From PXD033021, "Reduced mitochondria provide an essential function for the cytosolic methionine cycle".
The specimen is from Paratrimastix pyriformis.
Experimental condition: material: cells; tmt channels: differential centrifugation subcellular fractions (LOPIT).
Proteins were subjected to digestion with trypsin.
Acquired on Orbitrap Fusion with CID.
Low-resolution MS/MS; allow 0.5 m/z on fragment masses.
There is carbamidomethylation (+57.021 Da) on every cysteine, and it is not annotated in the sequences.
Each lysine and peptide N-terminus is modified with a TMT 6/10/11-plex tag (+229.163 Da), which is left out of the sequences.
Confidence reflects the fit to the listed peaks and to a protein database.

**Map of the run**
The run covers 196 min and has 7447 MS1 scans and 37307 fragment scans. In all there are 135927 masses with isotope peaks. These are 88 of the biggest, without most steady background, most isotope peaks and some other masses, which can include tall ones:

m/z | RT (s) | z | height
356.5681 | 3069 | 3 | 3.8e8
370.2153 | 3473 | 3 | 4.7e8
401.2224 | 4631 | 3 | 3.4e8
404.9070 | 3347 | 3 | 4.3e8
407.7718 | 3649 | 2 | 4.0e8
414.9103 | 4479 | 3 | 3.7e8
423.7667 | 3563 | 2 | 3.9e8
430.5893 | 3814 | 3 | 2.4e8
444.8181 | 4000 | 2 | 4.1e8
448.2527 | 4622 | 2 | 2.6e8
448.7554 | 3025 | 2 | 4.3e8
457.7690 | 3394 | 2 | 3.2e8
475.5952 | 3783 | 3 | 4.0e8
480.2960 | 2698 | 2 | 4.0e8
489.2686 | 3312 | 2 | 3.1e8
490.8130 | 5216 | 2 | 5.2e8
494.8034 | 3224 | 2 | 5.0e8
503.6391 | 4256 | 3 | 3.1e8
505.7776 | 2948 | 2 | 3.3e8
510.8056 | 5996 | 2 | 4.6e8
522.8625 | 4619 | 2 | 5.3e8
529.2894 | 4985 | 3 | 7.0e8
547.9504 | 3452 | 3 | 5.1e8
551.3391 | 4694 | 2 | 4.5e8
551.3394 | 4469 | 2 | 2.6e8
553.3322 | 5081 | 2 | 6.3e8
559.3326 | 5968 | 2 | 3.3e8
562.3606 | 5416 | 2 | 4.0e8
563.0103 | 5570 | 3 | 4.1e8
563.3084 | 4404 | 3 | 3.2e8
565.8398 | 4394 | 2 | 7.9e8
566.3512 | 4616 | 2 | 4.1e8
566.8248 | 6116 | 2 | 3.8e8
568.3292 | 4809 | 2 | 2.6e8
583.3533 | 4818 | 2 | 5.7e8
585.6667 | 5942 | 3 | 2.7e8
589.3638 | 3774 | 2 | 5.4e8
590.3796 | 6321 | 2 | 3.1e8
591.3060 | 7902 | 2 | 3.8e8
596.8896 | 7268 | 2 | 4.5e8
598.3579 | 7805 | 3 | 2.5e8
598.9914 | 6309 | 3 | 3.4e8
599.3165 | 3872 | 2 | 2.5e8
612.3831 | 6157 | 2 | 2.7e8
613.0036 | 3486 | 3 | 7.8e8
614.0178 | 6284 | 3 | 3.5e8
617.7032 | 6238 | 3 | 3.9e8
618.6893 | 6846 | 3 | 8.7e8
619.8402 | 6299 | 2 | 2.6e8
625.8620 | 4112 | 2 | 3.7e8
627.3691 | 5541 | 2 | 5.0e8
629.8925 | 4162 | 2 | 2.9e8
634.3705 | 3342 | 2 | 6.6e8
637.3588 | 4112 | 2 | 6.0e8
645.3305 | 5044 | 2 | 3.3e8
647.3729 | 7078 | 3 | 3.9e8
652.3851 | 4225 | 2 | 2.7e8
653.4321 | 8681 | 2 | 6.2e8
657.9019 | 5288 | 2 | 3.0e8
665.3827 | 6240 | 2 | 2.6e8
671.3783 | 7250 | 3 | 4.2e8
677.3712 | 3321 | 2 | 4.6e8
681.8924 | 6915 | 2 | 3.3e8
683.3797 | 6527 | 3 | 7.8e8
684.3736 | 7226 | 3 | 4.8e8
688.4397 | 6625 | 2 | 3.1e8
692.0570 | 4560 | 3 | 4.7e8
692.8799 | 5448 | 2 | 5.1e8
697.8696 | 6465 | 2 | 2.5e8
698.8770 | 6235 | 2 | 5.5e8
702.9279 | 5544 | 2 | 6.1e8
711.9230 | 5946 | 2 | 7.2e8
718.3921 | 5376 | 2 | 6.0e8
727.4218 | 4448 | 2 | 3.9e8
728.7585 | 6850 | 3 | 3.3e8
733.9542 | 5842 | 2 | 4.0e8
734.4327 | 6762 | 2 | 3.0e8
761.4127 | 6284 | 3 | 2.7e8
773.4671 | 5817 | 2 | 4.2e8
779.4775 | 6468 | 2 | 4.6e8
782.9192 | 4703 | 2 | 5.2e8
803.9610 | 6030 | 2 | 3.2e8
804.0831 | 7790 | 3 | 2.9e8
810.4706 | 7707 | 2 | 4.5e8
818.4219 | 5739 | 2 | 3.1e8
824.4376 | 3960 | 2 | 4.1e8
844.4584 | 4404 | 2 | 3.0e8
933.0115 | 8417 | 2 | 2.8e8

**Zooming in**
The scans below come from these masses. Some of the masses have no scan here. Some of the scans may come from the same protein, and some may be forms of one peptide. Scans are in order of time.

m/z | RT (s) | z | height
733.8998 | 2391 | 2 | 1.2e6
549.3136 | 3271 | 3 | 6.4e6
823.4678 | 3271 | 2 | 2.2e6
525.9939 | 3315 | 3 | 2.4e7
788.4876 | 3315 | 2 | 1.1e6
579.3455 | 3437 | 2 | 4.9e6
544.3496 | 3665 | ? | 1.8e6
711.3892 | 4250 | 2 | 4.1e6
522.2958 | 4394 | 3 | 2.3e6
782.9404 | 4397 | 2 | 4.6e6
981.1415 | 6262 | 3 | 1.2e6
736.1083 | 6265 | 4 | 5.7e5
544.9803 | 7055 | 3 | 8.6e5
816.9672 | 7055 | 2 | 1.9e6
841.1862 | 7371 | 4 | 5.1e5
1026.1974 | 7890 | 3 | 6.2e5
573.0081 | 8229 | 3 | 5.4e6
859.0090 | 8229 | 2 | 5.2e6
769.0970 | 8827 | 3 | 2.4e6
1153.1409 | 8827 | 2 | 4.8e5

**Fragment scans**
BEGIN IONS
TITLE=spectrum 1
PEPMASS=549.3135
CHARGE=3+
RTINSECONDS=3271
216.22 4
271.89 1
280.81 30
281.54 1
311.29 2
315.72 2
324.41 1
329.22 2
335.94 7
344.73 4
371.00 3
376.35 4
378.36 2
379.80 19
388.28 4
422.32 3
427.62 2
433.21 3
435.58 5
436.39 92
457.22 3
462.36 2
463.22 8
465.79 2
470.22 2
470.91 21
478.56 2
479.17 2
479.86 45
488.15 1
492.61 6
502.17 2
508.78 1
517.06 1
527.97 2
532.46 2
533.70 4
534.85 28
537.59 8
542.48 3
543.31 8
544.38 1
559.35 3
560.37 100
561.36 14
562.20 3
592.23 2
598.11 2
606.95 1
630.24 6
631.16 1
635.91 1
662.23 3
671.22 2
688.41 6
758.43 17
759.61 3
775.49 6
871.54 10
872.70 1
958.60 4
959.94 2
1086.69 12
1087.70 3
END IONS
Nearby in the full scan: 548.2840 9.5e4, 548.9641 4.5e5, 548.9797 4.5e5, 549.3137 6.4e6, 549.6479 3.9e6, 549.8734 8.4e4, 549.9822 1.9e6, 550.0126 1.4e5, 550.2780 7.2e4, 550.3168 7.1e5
Ranking:
1) SNAQQLSQPSK, probability 99%
From: Eukaryotic translation initiation factor 4E type (PAPYR_12485, A0ABQ8U1T4)
Interpreted peaks:
* 376.35 = y1 +K
* 463.22 = y2 +S
* 560.37 = y3 +P
* 280.81 = y3++
* 688.41 = y4 +Q
* 344.73 = y4++
* 775.49 = y5 +S
* 388.28 = y5++
* 630.24 = b4
* 758.43 = b5 +Q
* 871.54 = b6 +L
* 436.39 = b6++
* 958.60 = b7 +S
* 479.86 = b7++
* 1086.69 = b8 +Q
* 542.48 = y3-H2O
* 470.91 = b7-H2O++
* 534.85 = b8-H2O++
* 561.36 = y3 iso1
* 631.16 = b4 iso1
* 759.61 = b5 iso1
* 872.70 = b6 iso1
* 1087.70 = b8 iso1

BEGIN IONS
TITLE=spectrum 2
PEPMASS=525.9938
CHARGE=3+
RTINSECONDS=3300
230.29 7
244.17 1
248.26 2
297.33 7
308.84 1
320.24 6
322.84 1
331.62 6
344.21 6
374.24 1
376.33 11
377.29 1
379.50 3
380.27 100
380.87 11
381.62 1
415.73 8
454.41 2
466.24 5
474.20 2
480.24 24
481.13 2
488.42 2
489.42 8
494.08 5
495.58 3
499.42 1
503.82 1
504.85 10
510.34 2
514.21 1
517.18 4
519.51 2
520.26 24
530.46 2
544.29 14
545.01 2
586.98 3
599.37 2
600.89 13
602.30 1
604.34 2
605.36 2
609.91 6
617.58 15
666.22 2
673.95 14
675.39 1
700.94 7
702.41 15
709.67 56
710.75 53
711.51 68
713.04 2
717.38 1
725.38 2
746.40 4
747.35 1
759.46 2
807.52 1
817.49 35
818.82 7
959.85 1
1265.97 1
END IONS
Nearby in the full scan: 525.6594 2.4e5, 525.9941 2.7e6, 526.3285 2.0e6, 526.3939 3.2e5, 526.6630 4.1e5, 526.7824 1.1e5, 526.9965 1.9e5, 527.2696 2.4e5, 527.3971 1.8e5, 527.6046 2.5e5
Ranking:
1) GKDAEQLK, probability 99%
From: Topoisomerase I C-terminal domain-containing protein (PAPYR_2205, A0ABQ8UPT7)
Interpreted peaks:
* 376.33 = y1 +K
* 489.42 = y2 +L
* 617.58 = y3 +Q
* 746.40 = y4 +E
* 817.49 = y5 +A
* 380.27 = b3++ +GKD
* 415.73 = b4++ +A
* 480.24 = b5++ +E
* 544.29 = b6++ +Q
* 600.89 = b7++ +L
* 520.26 = precursor-H2O+++
* 377.29 = y1 iso1
* 747.35 = y4 iso1

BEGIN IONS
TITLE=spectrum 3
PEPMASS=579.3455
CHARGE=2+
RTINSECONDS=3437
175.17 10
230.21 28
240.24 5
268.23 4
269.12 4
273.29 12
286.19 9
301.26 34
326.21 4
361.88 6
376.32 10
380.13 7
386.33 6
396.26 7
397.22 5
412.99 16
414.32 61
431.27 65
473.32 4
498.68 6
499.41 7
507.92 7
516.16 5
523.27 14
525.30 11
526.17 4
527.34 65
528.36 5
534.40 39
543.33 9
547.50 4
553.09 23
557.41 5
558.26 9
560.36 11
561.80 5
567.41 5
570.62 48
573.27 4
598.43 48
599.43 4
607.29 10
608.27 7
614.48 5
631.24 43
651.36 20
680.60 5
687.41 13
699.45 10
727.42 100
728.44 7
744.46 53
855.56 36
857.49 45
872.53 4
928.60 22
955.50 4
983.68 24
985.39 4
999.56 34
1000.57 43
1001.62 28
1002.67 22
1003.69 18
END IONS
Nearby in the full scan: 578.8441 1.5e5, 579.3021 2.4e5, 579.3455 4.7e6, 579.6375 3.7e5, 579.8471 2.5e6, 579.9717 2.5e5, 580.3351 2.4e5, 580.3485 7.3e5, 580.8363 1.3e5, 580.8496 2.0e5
Ranking:
1) ALIAEQQR, probability 99%
From: C2 domain-containing protein (PAPYR_7348, A0ABQ8UD42)
Interpreted peaks:
* 175.17 = y1 +R
* 431.27 = y3 +QQ
* 560.36 = y4 +E
* 631.24 = y5 +A
* 744.46 = y6 +I
* 857.49 = y7 +L
* 301.26 = b1 +A
* 414.32 = b2 +L
* 527.34 = b3 +I
* 598.43 = b4 +A
* 727.42 = b5 +E
* 855.56 = b6 +Q
* 983.68 = b7 +Q
* 286.19 = y2-NH3
* 543.33 = y4-NH3
* 396.26 = b2-H2O
* 273.29 = a1
* 386.33 = a2
* 499.41 = a3
* 699.45 = a5
* 570.62 = precursor-H2O++
* 528.36 = b3 iso1
* 599.43 = b4 iso1
* 728.44 = b5 iso1

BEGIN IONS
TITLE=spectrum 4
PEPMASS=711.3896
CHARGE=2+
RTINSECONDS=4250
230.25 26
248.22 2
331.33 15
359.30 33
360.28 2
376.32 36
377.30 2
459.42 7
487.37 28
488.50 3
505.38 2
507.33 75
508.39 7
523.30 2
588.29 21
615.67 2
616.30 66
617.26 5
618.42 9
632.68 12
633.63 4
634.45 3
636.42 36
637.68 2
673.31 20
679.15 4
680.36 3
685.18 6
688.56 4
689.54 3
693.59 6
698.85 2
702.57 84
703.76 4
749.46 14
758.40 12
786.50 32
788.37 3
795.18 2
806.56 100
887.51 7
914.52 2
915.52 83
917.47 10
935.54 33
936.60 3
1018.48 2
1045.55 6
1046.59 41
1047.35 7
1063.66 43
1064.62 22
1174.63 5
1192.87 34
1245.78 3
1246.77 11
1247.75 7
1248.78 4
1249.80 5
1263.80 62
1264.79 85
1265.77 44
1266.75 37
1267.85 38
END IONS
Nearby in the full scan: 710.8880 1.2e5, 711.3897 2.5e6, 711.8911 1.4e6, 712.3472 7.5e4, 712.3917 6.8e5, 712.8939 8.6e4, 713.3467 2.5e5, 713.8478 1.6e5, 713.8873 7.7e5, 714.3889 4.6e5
Ranking:
1) EQEGLEMK, probability 99%
From: C2 domain-containing protein (PAPYR_7348, A0ABQ8UD42)
Interpreted peaks:
* 376.32 = y1 +K
* 507.33 = y2 +M
* 636.42 = y3 +E
* 749.46 = y4 +L
* 806.56 = y5 +G
* 935.54 = y6 +E
* 1063.66 = y7 +Q
* 359.30 = b1 +E
* 487.37 = b2 +Q
* 616.30 = b3 +E
* 673.31 = b4 +G
* 786.50 = b5 +L
* 915.52 = b6 +E
* 1046.59 = b7 +M
* 618.42 = y3-H2O
* 917.47 = y6-H2O
* 1045.55 = y7-H2O
* 331.33 = a1
* 588.29 = a3
* 758.40 = a5
* 887.51 = a6
* 702.57 = precursor-H2O++
* 360.28 = b1 iso1
* 377.30 = y1 iso1
* 488.50 = b2 iso1
* 508.39 = y2 iso1
* 617.26 = b3 iso1
* 936.60 = y6 iso1
* 1064.62 = y7 iso1

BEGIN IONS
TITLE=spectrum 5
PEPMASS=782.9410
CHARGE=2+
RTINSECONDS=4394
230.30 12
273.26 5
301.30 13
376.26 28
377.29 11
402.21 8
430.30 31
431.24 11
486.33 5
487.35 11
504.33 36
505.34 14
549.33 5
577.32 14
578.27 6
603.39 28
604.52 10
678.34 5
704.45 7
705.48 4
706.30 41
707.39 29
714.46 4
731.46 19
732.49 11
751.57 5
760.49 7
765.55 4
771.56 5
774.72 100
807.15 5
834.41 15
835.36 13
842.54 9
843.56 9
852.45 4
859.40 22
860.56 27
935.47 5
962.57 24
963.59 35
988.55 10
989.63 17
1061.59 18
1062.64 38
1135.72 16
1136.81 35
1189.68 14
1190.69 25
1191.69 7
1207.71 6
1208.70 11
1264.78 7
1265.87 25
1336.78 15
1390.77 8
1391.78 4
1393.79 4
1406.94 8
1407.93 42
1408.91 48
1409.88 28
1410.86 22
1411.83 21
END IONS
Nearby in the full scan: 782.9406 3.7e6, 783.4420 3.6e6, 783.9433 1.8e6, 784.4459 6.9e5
Ranking:
1) AEFEQQVQK, probability 99%
From: C2 domain-containing protein (PAPYR_7348, A0ABQ8UD42)
Interpreted peaks:
* 376.26 = y1 +K
* 504.33 = y2 +Q
* 603.39 = y3 +V
* 731.46 = y4 +Q
* 859.40 = y5 +Q
* 988.55 = y6 +E
* 1135.72 = y7 +F
* 1264.78 = y8 +E
* 301.30 = b1 +A
* 577.32 = b3 +EF
* 706.30 = b4 +E
* 834.41 = b5 +Q
* 962.57 = b6 +Q
* 1061.59 = b7 +V
* 1189.68 = b8 +Q
* 486.33 = y2-H2O
* 487.35 = y2-NH3
* 714.46 = y4-NH3
* 842.54 = y5-NH3
* 273.26 = a1
* 402.21 = a2
* 549.33 = a3
* 678.34 = a4
* 430.30 = b2 or y5++
* 505.34 = y2 iso1
* 578.27 = b3 iso1
* 604.52 = y3 iso1
* 732.49 = y4 iso1

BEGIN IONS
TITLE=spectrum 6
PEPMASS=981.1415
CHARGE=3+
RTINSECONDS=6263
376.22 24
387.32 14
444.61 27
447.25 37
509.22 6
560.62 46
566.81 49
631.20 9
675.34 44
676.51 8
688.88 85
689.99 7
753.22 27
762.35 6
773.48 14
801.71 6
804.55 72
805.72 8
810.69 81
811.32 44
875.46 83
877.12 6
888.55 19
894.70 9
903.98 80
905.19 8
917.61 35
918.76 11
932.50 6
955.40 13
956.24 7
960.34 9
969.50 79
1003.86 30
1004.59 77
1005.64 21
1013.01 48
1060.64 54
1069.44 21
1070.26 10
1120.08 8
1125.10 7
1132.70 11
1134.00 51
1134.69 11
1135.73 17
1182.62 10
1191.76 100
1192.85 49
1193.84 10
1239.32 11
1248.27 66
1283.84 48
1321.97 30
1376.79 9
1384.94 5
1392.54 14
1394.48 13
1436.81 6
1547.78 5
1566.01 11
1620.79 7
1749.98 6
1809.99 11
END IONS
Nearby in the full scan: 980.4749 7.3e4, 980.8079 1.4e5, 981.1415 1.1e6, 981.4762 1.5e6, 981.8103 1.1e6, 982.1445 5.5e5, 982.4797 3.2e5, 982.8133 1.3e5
Ranking:
1) KADDEDEDEDEGMSLEDLAK, probability 99%
From: Topoisomerase I C-terminal domain-containing protein (PAPYR_2205, A0ABQ8UPT7)
Interpreted peaks:
* 376.22 = y1 +K
* 447.25 = y2 +A
* 560.62 = y3 +L
* 675.34 = y4 +D
* 804.55 = y5 +E
* 917.61 = y6 +L
* 1004.59 = y7 +S
* 1135.73 = y8 +M
* 1321.97 = y10 +EG
* 1436.81 = y11 +D
* 1566.01 = y12 +E
* 1809.99 = y14 +ED
* 773.48 = b3 +KAD
* 387.32 = b3++
* 888.55 = b4 +D
* 509.22 = b5++ +E
* 1132.70 = b6 +D
* 566.81 = b6++
* 631.20 = b7++ +E
* 1376.79 = b8 +D
* 688.88 = b8++
* 753.22 = b9++ +E
* 1620.79 = b10 +D
* 810.69 = b10++
* 1749.98 = b11 +E
* 875.46 = b11++
* 903.98 = b12++ +G
* 969.50 = b13++ +M
* 1013.01 = b14++ +S
* 1069.44 = b15++ +L
* 1134.00 = b16++ +E
* 1191.76 = b17++ +D
* 1248.27 = b18++ +L
* 1283.84 = b19++ +A
* 1547.78 = y12-H2O
* 1060.64 = b15-H2O++
* 1125.10 = b16-H2O++
* 1182.62 = b17-H2O++
* 1239.32 = b18-H2O++
* 676.51 = y4 iso1
* 805.72 = y5 iso1
* 918.76 = y6 iso1
* 1005.64 = y7 iso1

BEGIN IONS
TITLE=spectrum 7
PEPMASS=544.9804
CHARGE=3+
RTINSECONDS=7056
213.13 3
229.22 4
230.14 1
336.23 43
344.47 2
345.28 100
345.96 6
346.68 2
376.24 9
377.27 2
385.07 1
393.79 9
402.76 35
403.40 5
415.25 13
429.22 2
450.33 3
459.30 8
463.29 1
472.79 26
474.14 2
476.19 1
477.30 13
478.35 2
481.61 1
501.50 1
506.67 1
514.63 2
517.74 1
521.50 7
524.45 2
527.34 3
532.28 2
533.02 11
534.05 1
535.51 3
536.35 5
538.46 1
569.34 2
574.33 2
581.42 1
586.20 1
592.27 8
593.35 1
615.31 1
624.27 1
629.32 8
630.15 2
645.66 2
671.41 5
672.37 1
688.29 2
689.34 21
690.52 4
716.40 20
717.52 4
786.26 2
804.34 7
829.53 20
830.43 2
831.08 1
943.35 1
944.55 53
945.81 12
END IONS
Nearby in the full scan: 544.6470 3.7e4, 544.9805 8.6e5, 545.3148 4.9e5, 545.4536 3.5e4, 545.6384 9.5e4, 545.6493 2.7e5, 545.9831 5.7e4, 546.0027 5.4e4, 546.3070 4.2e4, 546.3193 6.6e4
Ranking:
1) LEPFIDPDTK, probability 99%
From: C2 domain-containing protein (PAPYR_7348, A0ABQ8UD42)
Interpreted peaks:
* 376.24 = y1 +K
* 477.30 = y2 +T
* 592.27 = y3 +D
* 689.34 = y4 +P
* 345.28 = y4++
* 804.34 = y5 +D
* 402.76 = y5++
* 533.02 = y7++ +FI
* 716.40 = b4
* 829.53 = b5 +I
* 415.25 = b5++
* 944.55 = b6 +D
* 472.79 = b6++
* 521.50 = b7++ +P
* 629.32 = b9++ +DT
* 671.41 = y4-H2O
* 393.79 = y5-H2O++
* 450.33 = y6-H2O++
* 377.27 = y1 iso1
* 478.35 = y2 iso1
* 593.35 = y3 iso1
* 672.37 = y4-H2O iso1
* 690.52 = y4 iso1
* 717.52 = b4 iso1
* 830.43 = b5 iso1

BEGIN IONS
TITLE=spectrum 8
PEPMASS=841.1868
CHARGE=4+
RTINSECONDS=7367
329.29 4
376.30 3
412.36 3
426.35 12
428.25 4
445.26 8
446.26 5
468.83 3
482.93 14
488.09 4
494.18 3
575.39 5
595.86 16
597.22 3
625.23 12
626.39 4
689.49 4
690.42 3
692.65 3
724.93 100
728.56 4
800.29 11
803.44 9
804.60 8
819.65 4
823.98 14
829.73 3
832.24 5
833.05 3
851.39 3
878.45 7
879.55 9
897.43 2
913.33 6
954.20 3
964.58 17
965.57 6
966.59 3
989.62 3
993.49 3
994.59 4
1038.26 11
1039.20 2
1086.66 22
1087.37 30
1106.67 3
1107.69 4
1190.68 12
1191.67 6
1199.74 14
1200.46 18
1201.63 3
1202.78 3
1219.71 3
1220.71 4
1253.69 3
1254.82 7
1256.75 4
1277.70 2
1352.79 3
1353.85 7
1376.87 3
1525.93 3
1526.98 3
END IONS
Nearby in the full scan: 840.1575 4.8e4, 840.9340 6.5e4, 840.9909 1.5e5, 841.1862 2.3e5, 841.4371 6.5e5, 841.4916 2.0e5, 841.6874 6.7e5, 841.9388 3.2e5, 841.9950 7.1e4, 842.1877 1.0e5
Ranking:
1) EEHPELPEPPALDPVSEYEEALKER, probability 90%
From: C2 domain-containing protein (PAPYR_7348, A0ABQ8UD42)
Interpreted peaks:
* 897.43 = y13++
* 954.20 = y14++ +L
* 989.62 = y15++ +A
* 1038.26 = y16++ +P
* 724.93 = y17+++ +P
* 1199.74 = y19++ +PE
* 800.29 = y19+++
* 625.23 = b3 +EEH
* 851.39 = b5 +PE
* 426.35 = b5++
* 964.58 = b6 +L
* 482.93 = b6++
* 1190.68 = b8 +PE
* 595.86 = b8++
* 728.56 = b11++ +PPA
* 1086.66 = y17++ or y7-NH3
* 626.39 = b3 iso1
* 965.57 = b6 iso1
* 1191.67 = b8 iso1

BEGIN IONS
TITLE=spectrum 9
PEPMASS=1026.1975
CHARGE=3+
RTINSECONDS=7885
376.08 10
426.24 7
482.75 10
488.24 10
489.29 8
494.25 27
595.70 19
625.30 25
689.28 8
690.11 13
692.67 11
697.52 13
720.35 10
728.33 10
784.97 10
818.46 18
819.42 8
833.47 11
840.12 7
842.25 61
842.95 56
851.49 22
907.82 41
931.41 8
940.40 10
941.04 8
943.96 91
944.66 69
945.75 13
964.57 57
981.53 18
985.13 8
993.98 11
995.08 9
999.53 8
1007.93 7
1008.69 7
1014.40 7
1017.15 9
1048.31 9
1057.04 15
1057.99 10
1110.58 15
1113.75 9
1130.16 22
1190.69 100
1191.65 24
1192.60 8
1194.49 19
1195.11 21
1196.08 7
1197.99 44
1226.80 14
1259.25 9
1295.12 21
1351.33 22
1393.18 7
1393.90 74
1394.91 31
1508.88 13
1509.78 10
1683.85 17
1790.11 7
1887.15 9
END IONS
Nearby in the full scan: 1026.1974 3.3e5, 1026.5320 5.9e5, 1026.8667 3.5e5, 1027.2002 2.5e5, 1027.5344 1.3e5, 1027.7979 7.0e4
Against scan 8, the neutral mass is about 285.15 Da lighter. Shared peaks include scan 8's b3, b5, b5++, b6, b6++, b8, b8++ and b11++. Shifted by that mass, divided by the ion's charge: scan 8's y19++ to 1057.04 (y17++ here).
Ranking:
1) EEHPELPEPPALDPVSEYEEALK, probability 99%
From: C2 domain-containing protein (PAPYR_7348, A0ABQ8UD42)
Interpreted peaks:
* 376.08 = y1 +K
* 689.28 = y4 +EAL
* 818.46 = y5 +E
* 981.53 = y6 +Y
* 1110.58 = y7 +E
* 1197.99 = y8 +S
* 1393.90 = y10 +PV
* 697.52 = y10++
* 1508.88 = y11 +D
* 1790.11 = y14 +PAL
* 1887.15 = y15 +P
* 943.96 = y15++
* 1008.69 = y16++ +E
* 1057.04 = y17++ +P
* 1113.75 = y18++ +L
* 1226.80 = y20++ +PE
* 488.24 = b2 +EE
* 625.30 = b3 +H
* 851.49 = b5 +PE
* 426.24 = b5++
* 964.57 = b6 +L
* 482.75 = b6++
* 1190.69 = b8 +PE
* 595.70 = b8++
* 728.33 = b11++ +PPA
* 784.97 = b12++ +L
* 1683.85 = b13 +D
* 842.25 = b13++
* 940.40 = b15++ +PV
* 1130.16 = b18++ +SEY
* 1194.49 = b19++ +E
* 1259.25 = b20++ +E
* 1351.33 = b22++ +AL
* 999.53 = y16-H2O++
* 931.41 = b15-H2O++
* 833.47 = b5-H2O or b13-H2O++
* 1048.31 = y17-H2O++ or b17++
* 819.42 = y5 iso1
* 1191.65 = b8 iso1
* 1394.91 = y10 iso1
* 1509.78 = y11 iso1

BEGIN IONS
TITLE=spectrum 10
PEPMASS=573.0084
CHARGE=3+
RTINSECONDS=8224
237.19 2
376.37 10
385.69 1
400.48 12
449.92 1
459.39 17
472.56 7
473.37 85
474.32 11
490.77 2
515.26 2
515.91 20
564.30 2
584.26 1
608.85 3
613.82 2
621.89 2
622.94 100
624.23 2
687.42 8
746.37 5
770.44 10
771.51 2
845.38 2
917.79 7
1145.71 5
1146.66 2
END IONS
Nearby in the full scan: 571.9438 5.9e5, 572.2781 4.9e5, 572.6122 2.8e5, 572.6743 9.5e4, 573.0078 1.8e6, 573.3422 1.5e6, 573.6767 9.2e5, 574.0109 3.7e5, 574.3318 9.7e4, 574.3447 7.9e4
Ranking:
1) AVPSWFIDVPK, probability 99%
From: isoleucine--tRNA ligase (PAPYR_809, A0ABQ8UWE3)
Interpreted peaks:
* 376.37 = y1 +K
* 473.37 = y2 +P
* 237.19 = y2++
* 687.42 = y4 +DV
* 400.48 = b2 +AV
* 770.44 = b5 +PSW
* 917.79 = b6 +F
* 459.39 = b6++
* 515.91 = b7++ +I
* 1145.71 = b8 +D
* 622.94 = b9++ +V
* 564.30 = b8-H2O++
* 771.51 = b5 iso1
* 1146.66 = b8 iso1

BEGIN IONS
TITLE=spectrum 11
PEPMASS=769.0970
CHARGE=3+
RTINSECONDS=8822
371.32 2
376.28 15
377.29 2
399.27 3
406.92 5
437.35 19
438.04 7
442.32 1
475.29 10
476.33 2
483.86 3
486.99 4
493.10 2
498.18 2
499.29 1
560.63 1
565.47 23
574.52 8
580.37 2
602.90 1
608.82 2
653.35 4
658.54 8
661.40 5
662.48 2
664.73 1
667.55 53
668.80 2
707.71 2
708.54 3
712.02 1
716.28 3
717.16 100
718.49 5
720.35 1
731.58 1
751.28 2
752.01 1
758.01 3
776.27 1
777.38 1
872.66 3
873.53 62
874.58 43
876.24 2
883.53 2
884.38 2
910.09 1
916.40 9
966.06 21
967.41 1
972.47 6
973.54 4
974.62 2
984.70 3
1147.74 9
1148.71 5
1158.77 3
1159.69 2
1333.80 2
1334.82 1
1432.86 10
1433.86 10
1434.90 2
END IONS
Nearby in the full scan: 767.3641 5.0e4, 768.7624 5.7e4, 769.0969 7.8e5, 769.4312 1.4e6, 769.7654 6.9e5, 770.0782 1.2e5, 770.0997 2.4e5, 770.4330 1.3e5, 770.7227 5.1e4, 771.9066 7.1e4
Ranking:
1) LVANNAATYWVPDWVK, probability 99%
From: isoleucine--tRNA ligase (PAPYR_809, A0ABQ8UWE3)
Interpreted peaks:
* 376.28 = y1 +K
* 475.29 = y2 +V
* 873.53 = y5 +PDW
* 437.35 = y5++
* 972.47 = y6 +V
* 486.99 = y6++
* 1158.77 = y7 +W
* 984.70 = b8
* 1147.74 = b9 +Y
* 574.52 = b9++
* 667.55 = b10++ +W
* 1432.86 = b11 +V
* 717.16 = b11++
* 916.40 = b14++ +PDW
* 483.86 = b8-H2O++
* 565.47 = b9-H2O++
* 658.54 = b10-H2O++
* 377.29 = y1 iso1
* 476.33 = y2 iso1
* 874.58 = y5 iso1
* 973.54 = y6 iso1
* 1148.71 = b9 iso1
* 1159.69 = y7 iso1
* 1433.86 = b11 iso1

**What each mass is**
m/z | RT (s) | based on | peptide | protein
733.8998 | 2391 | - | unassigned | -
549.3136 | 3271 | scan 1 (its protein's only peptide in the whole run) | SNAQQLSQPSK | Eukaryotic translation initiation factor 4E type (A0ABQ8U1T4) (rests on one peptide)
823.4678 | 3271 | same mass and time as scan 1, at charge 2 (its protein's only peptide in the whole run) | SNAQQLSQPSK | Eukaryotic translation initiation factor 4E type (A0ABQ8U1T4) (rests on one peptide)
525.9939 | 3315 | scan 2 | GKDAEQLK | Topoisomerase I C-terminal domain-containing protein (A0ABQ8UPT7)
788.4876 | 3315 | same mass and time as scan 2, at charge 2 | GKDAEQLK | Topoisomerase I C-terminal domain-containing protein (A0ABQ8UPT7)
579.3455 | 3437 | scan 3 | ALIAEQQR | C2 domain-containing protein (A0ABQ8UD42)
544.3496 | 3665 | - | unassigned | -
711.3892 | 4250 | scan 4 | EQEGLEMK | C2 domain-containing protein (A0ABQ8UD42)
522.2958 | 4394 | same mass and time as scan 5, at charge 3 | AEFEQQVQK | C2 domain-containing protein (A0ABQ8UD42)
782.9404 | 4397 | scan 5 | AEFEQQVQK | C2 domain-containing protein (A0ABQ8UD42)
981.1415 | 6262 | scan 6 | KADDEDEDEDEGMSLEDLAK | Topoisomerase I C-terminal domain-containing protein (A0ABQ8UPT7)
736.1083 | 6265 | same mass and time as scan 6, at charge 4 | KADDEDEDEDEGMSLEDLAK | Topoisomerase I C-terminal domain-containing protein (A0ABQ8UPT7)
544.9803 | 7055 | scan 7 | LEPFIDPDTK | C2 domain-containing protein (A0ABQ8UD42)
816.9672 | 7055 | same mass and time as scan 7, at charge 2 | LEPFIDPDTK | C2 domain-containing protein (A0ABQ8UD42)
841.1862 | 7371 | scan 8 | EEHPELPEPPALDPVSEYEEALKER | C2 domain-containing protein (A0ABQ8UD42)
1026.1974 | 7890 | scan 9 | EEHPELPEPPALDPVSEYEEALK | C2 domain-containing protein (A0ABQ8UD42)
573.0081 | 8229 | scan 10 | AVPSWFIDVPK | isoleucine--tRNA ligase (A0ABQ8UWE3)
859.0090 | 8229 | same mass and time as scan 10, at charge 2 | AVPSWFIDVPK | isoleucine--tRNA ligase (A0ABQ8UWE3)
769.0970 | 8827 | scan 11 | LVANNAATYWVPDWVK | isoleucine--tRNA ligase (A0ABQ8UWE3)
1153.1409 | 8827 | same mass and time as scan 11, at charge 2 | LVANNAATYWVPDWVK | isoleucine--tRNA ligase (A0ABQ8UWE3)

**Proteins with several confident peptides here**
- Scans 2 and 6: 2 peptides of Topoisomerase I C-terminal domain-containing protein (PAPYR_2205, A0ABQ8UPT7). These scans cover residues 163-182 and 251-258 of its 305 residues.
- Scans 3, 4, 5, 7, 8 and 9: 6 peptides of C2 domain-containing protein (PAPYR_7348, A0ABQ8UD42). These scans cover residues 7-15, 125-149, 187-194, 200-207 and 384-393 of its 815 residues.
- Scans 10 and 11: 2 peptides of isoleucine--tRNA ligase (PAPYR_809, A0ABQ8UWE3). These scans cover residues 412-422 and 427-442 of its 1092 residues.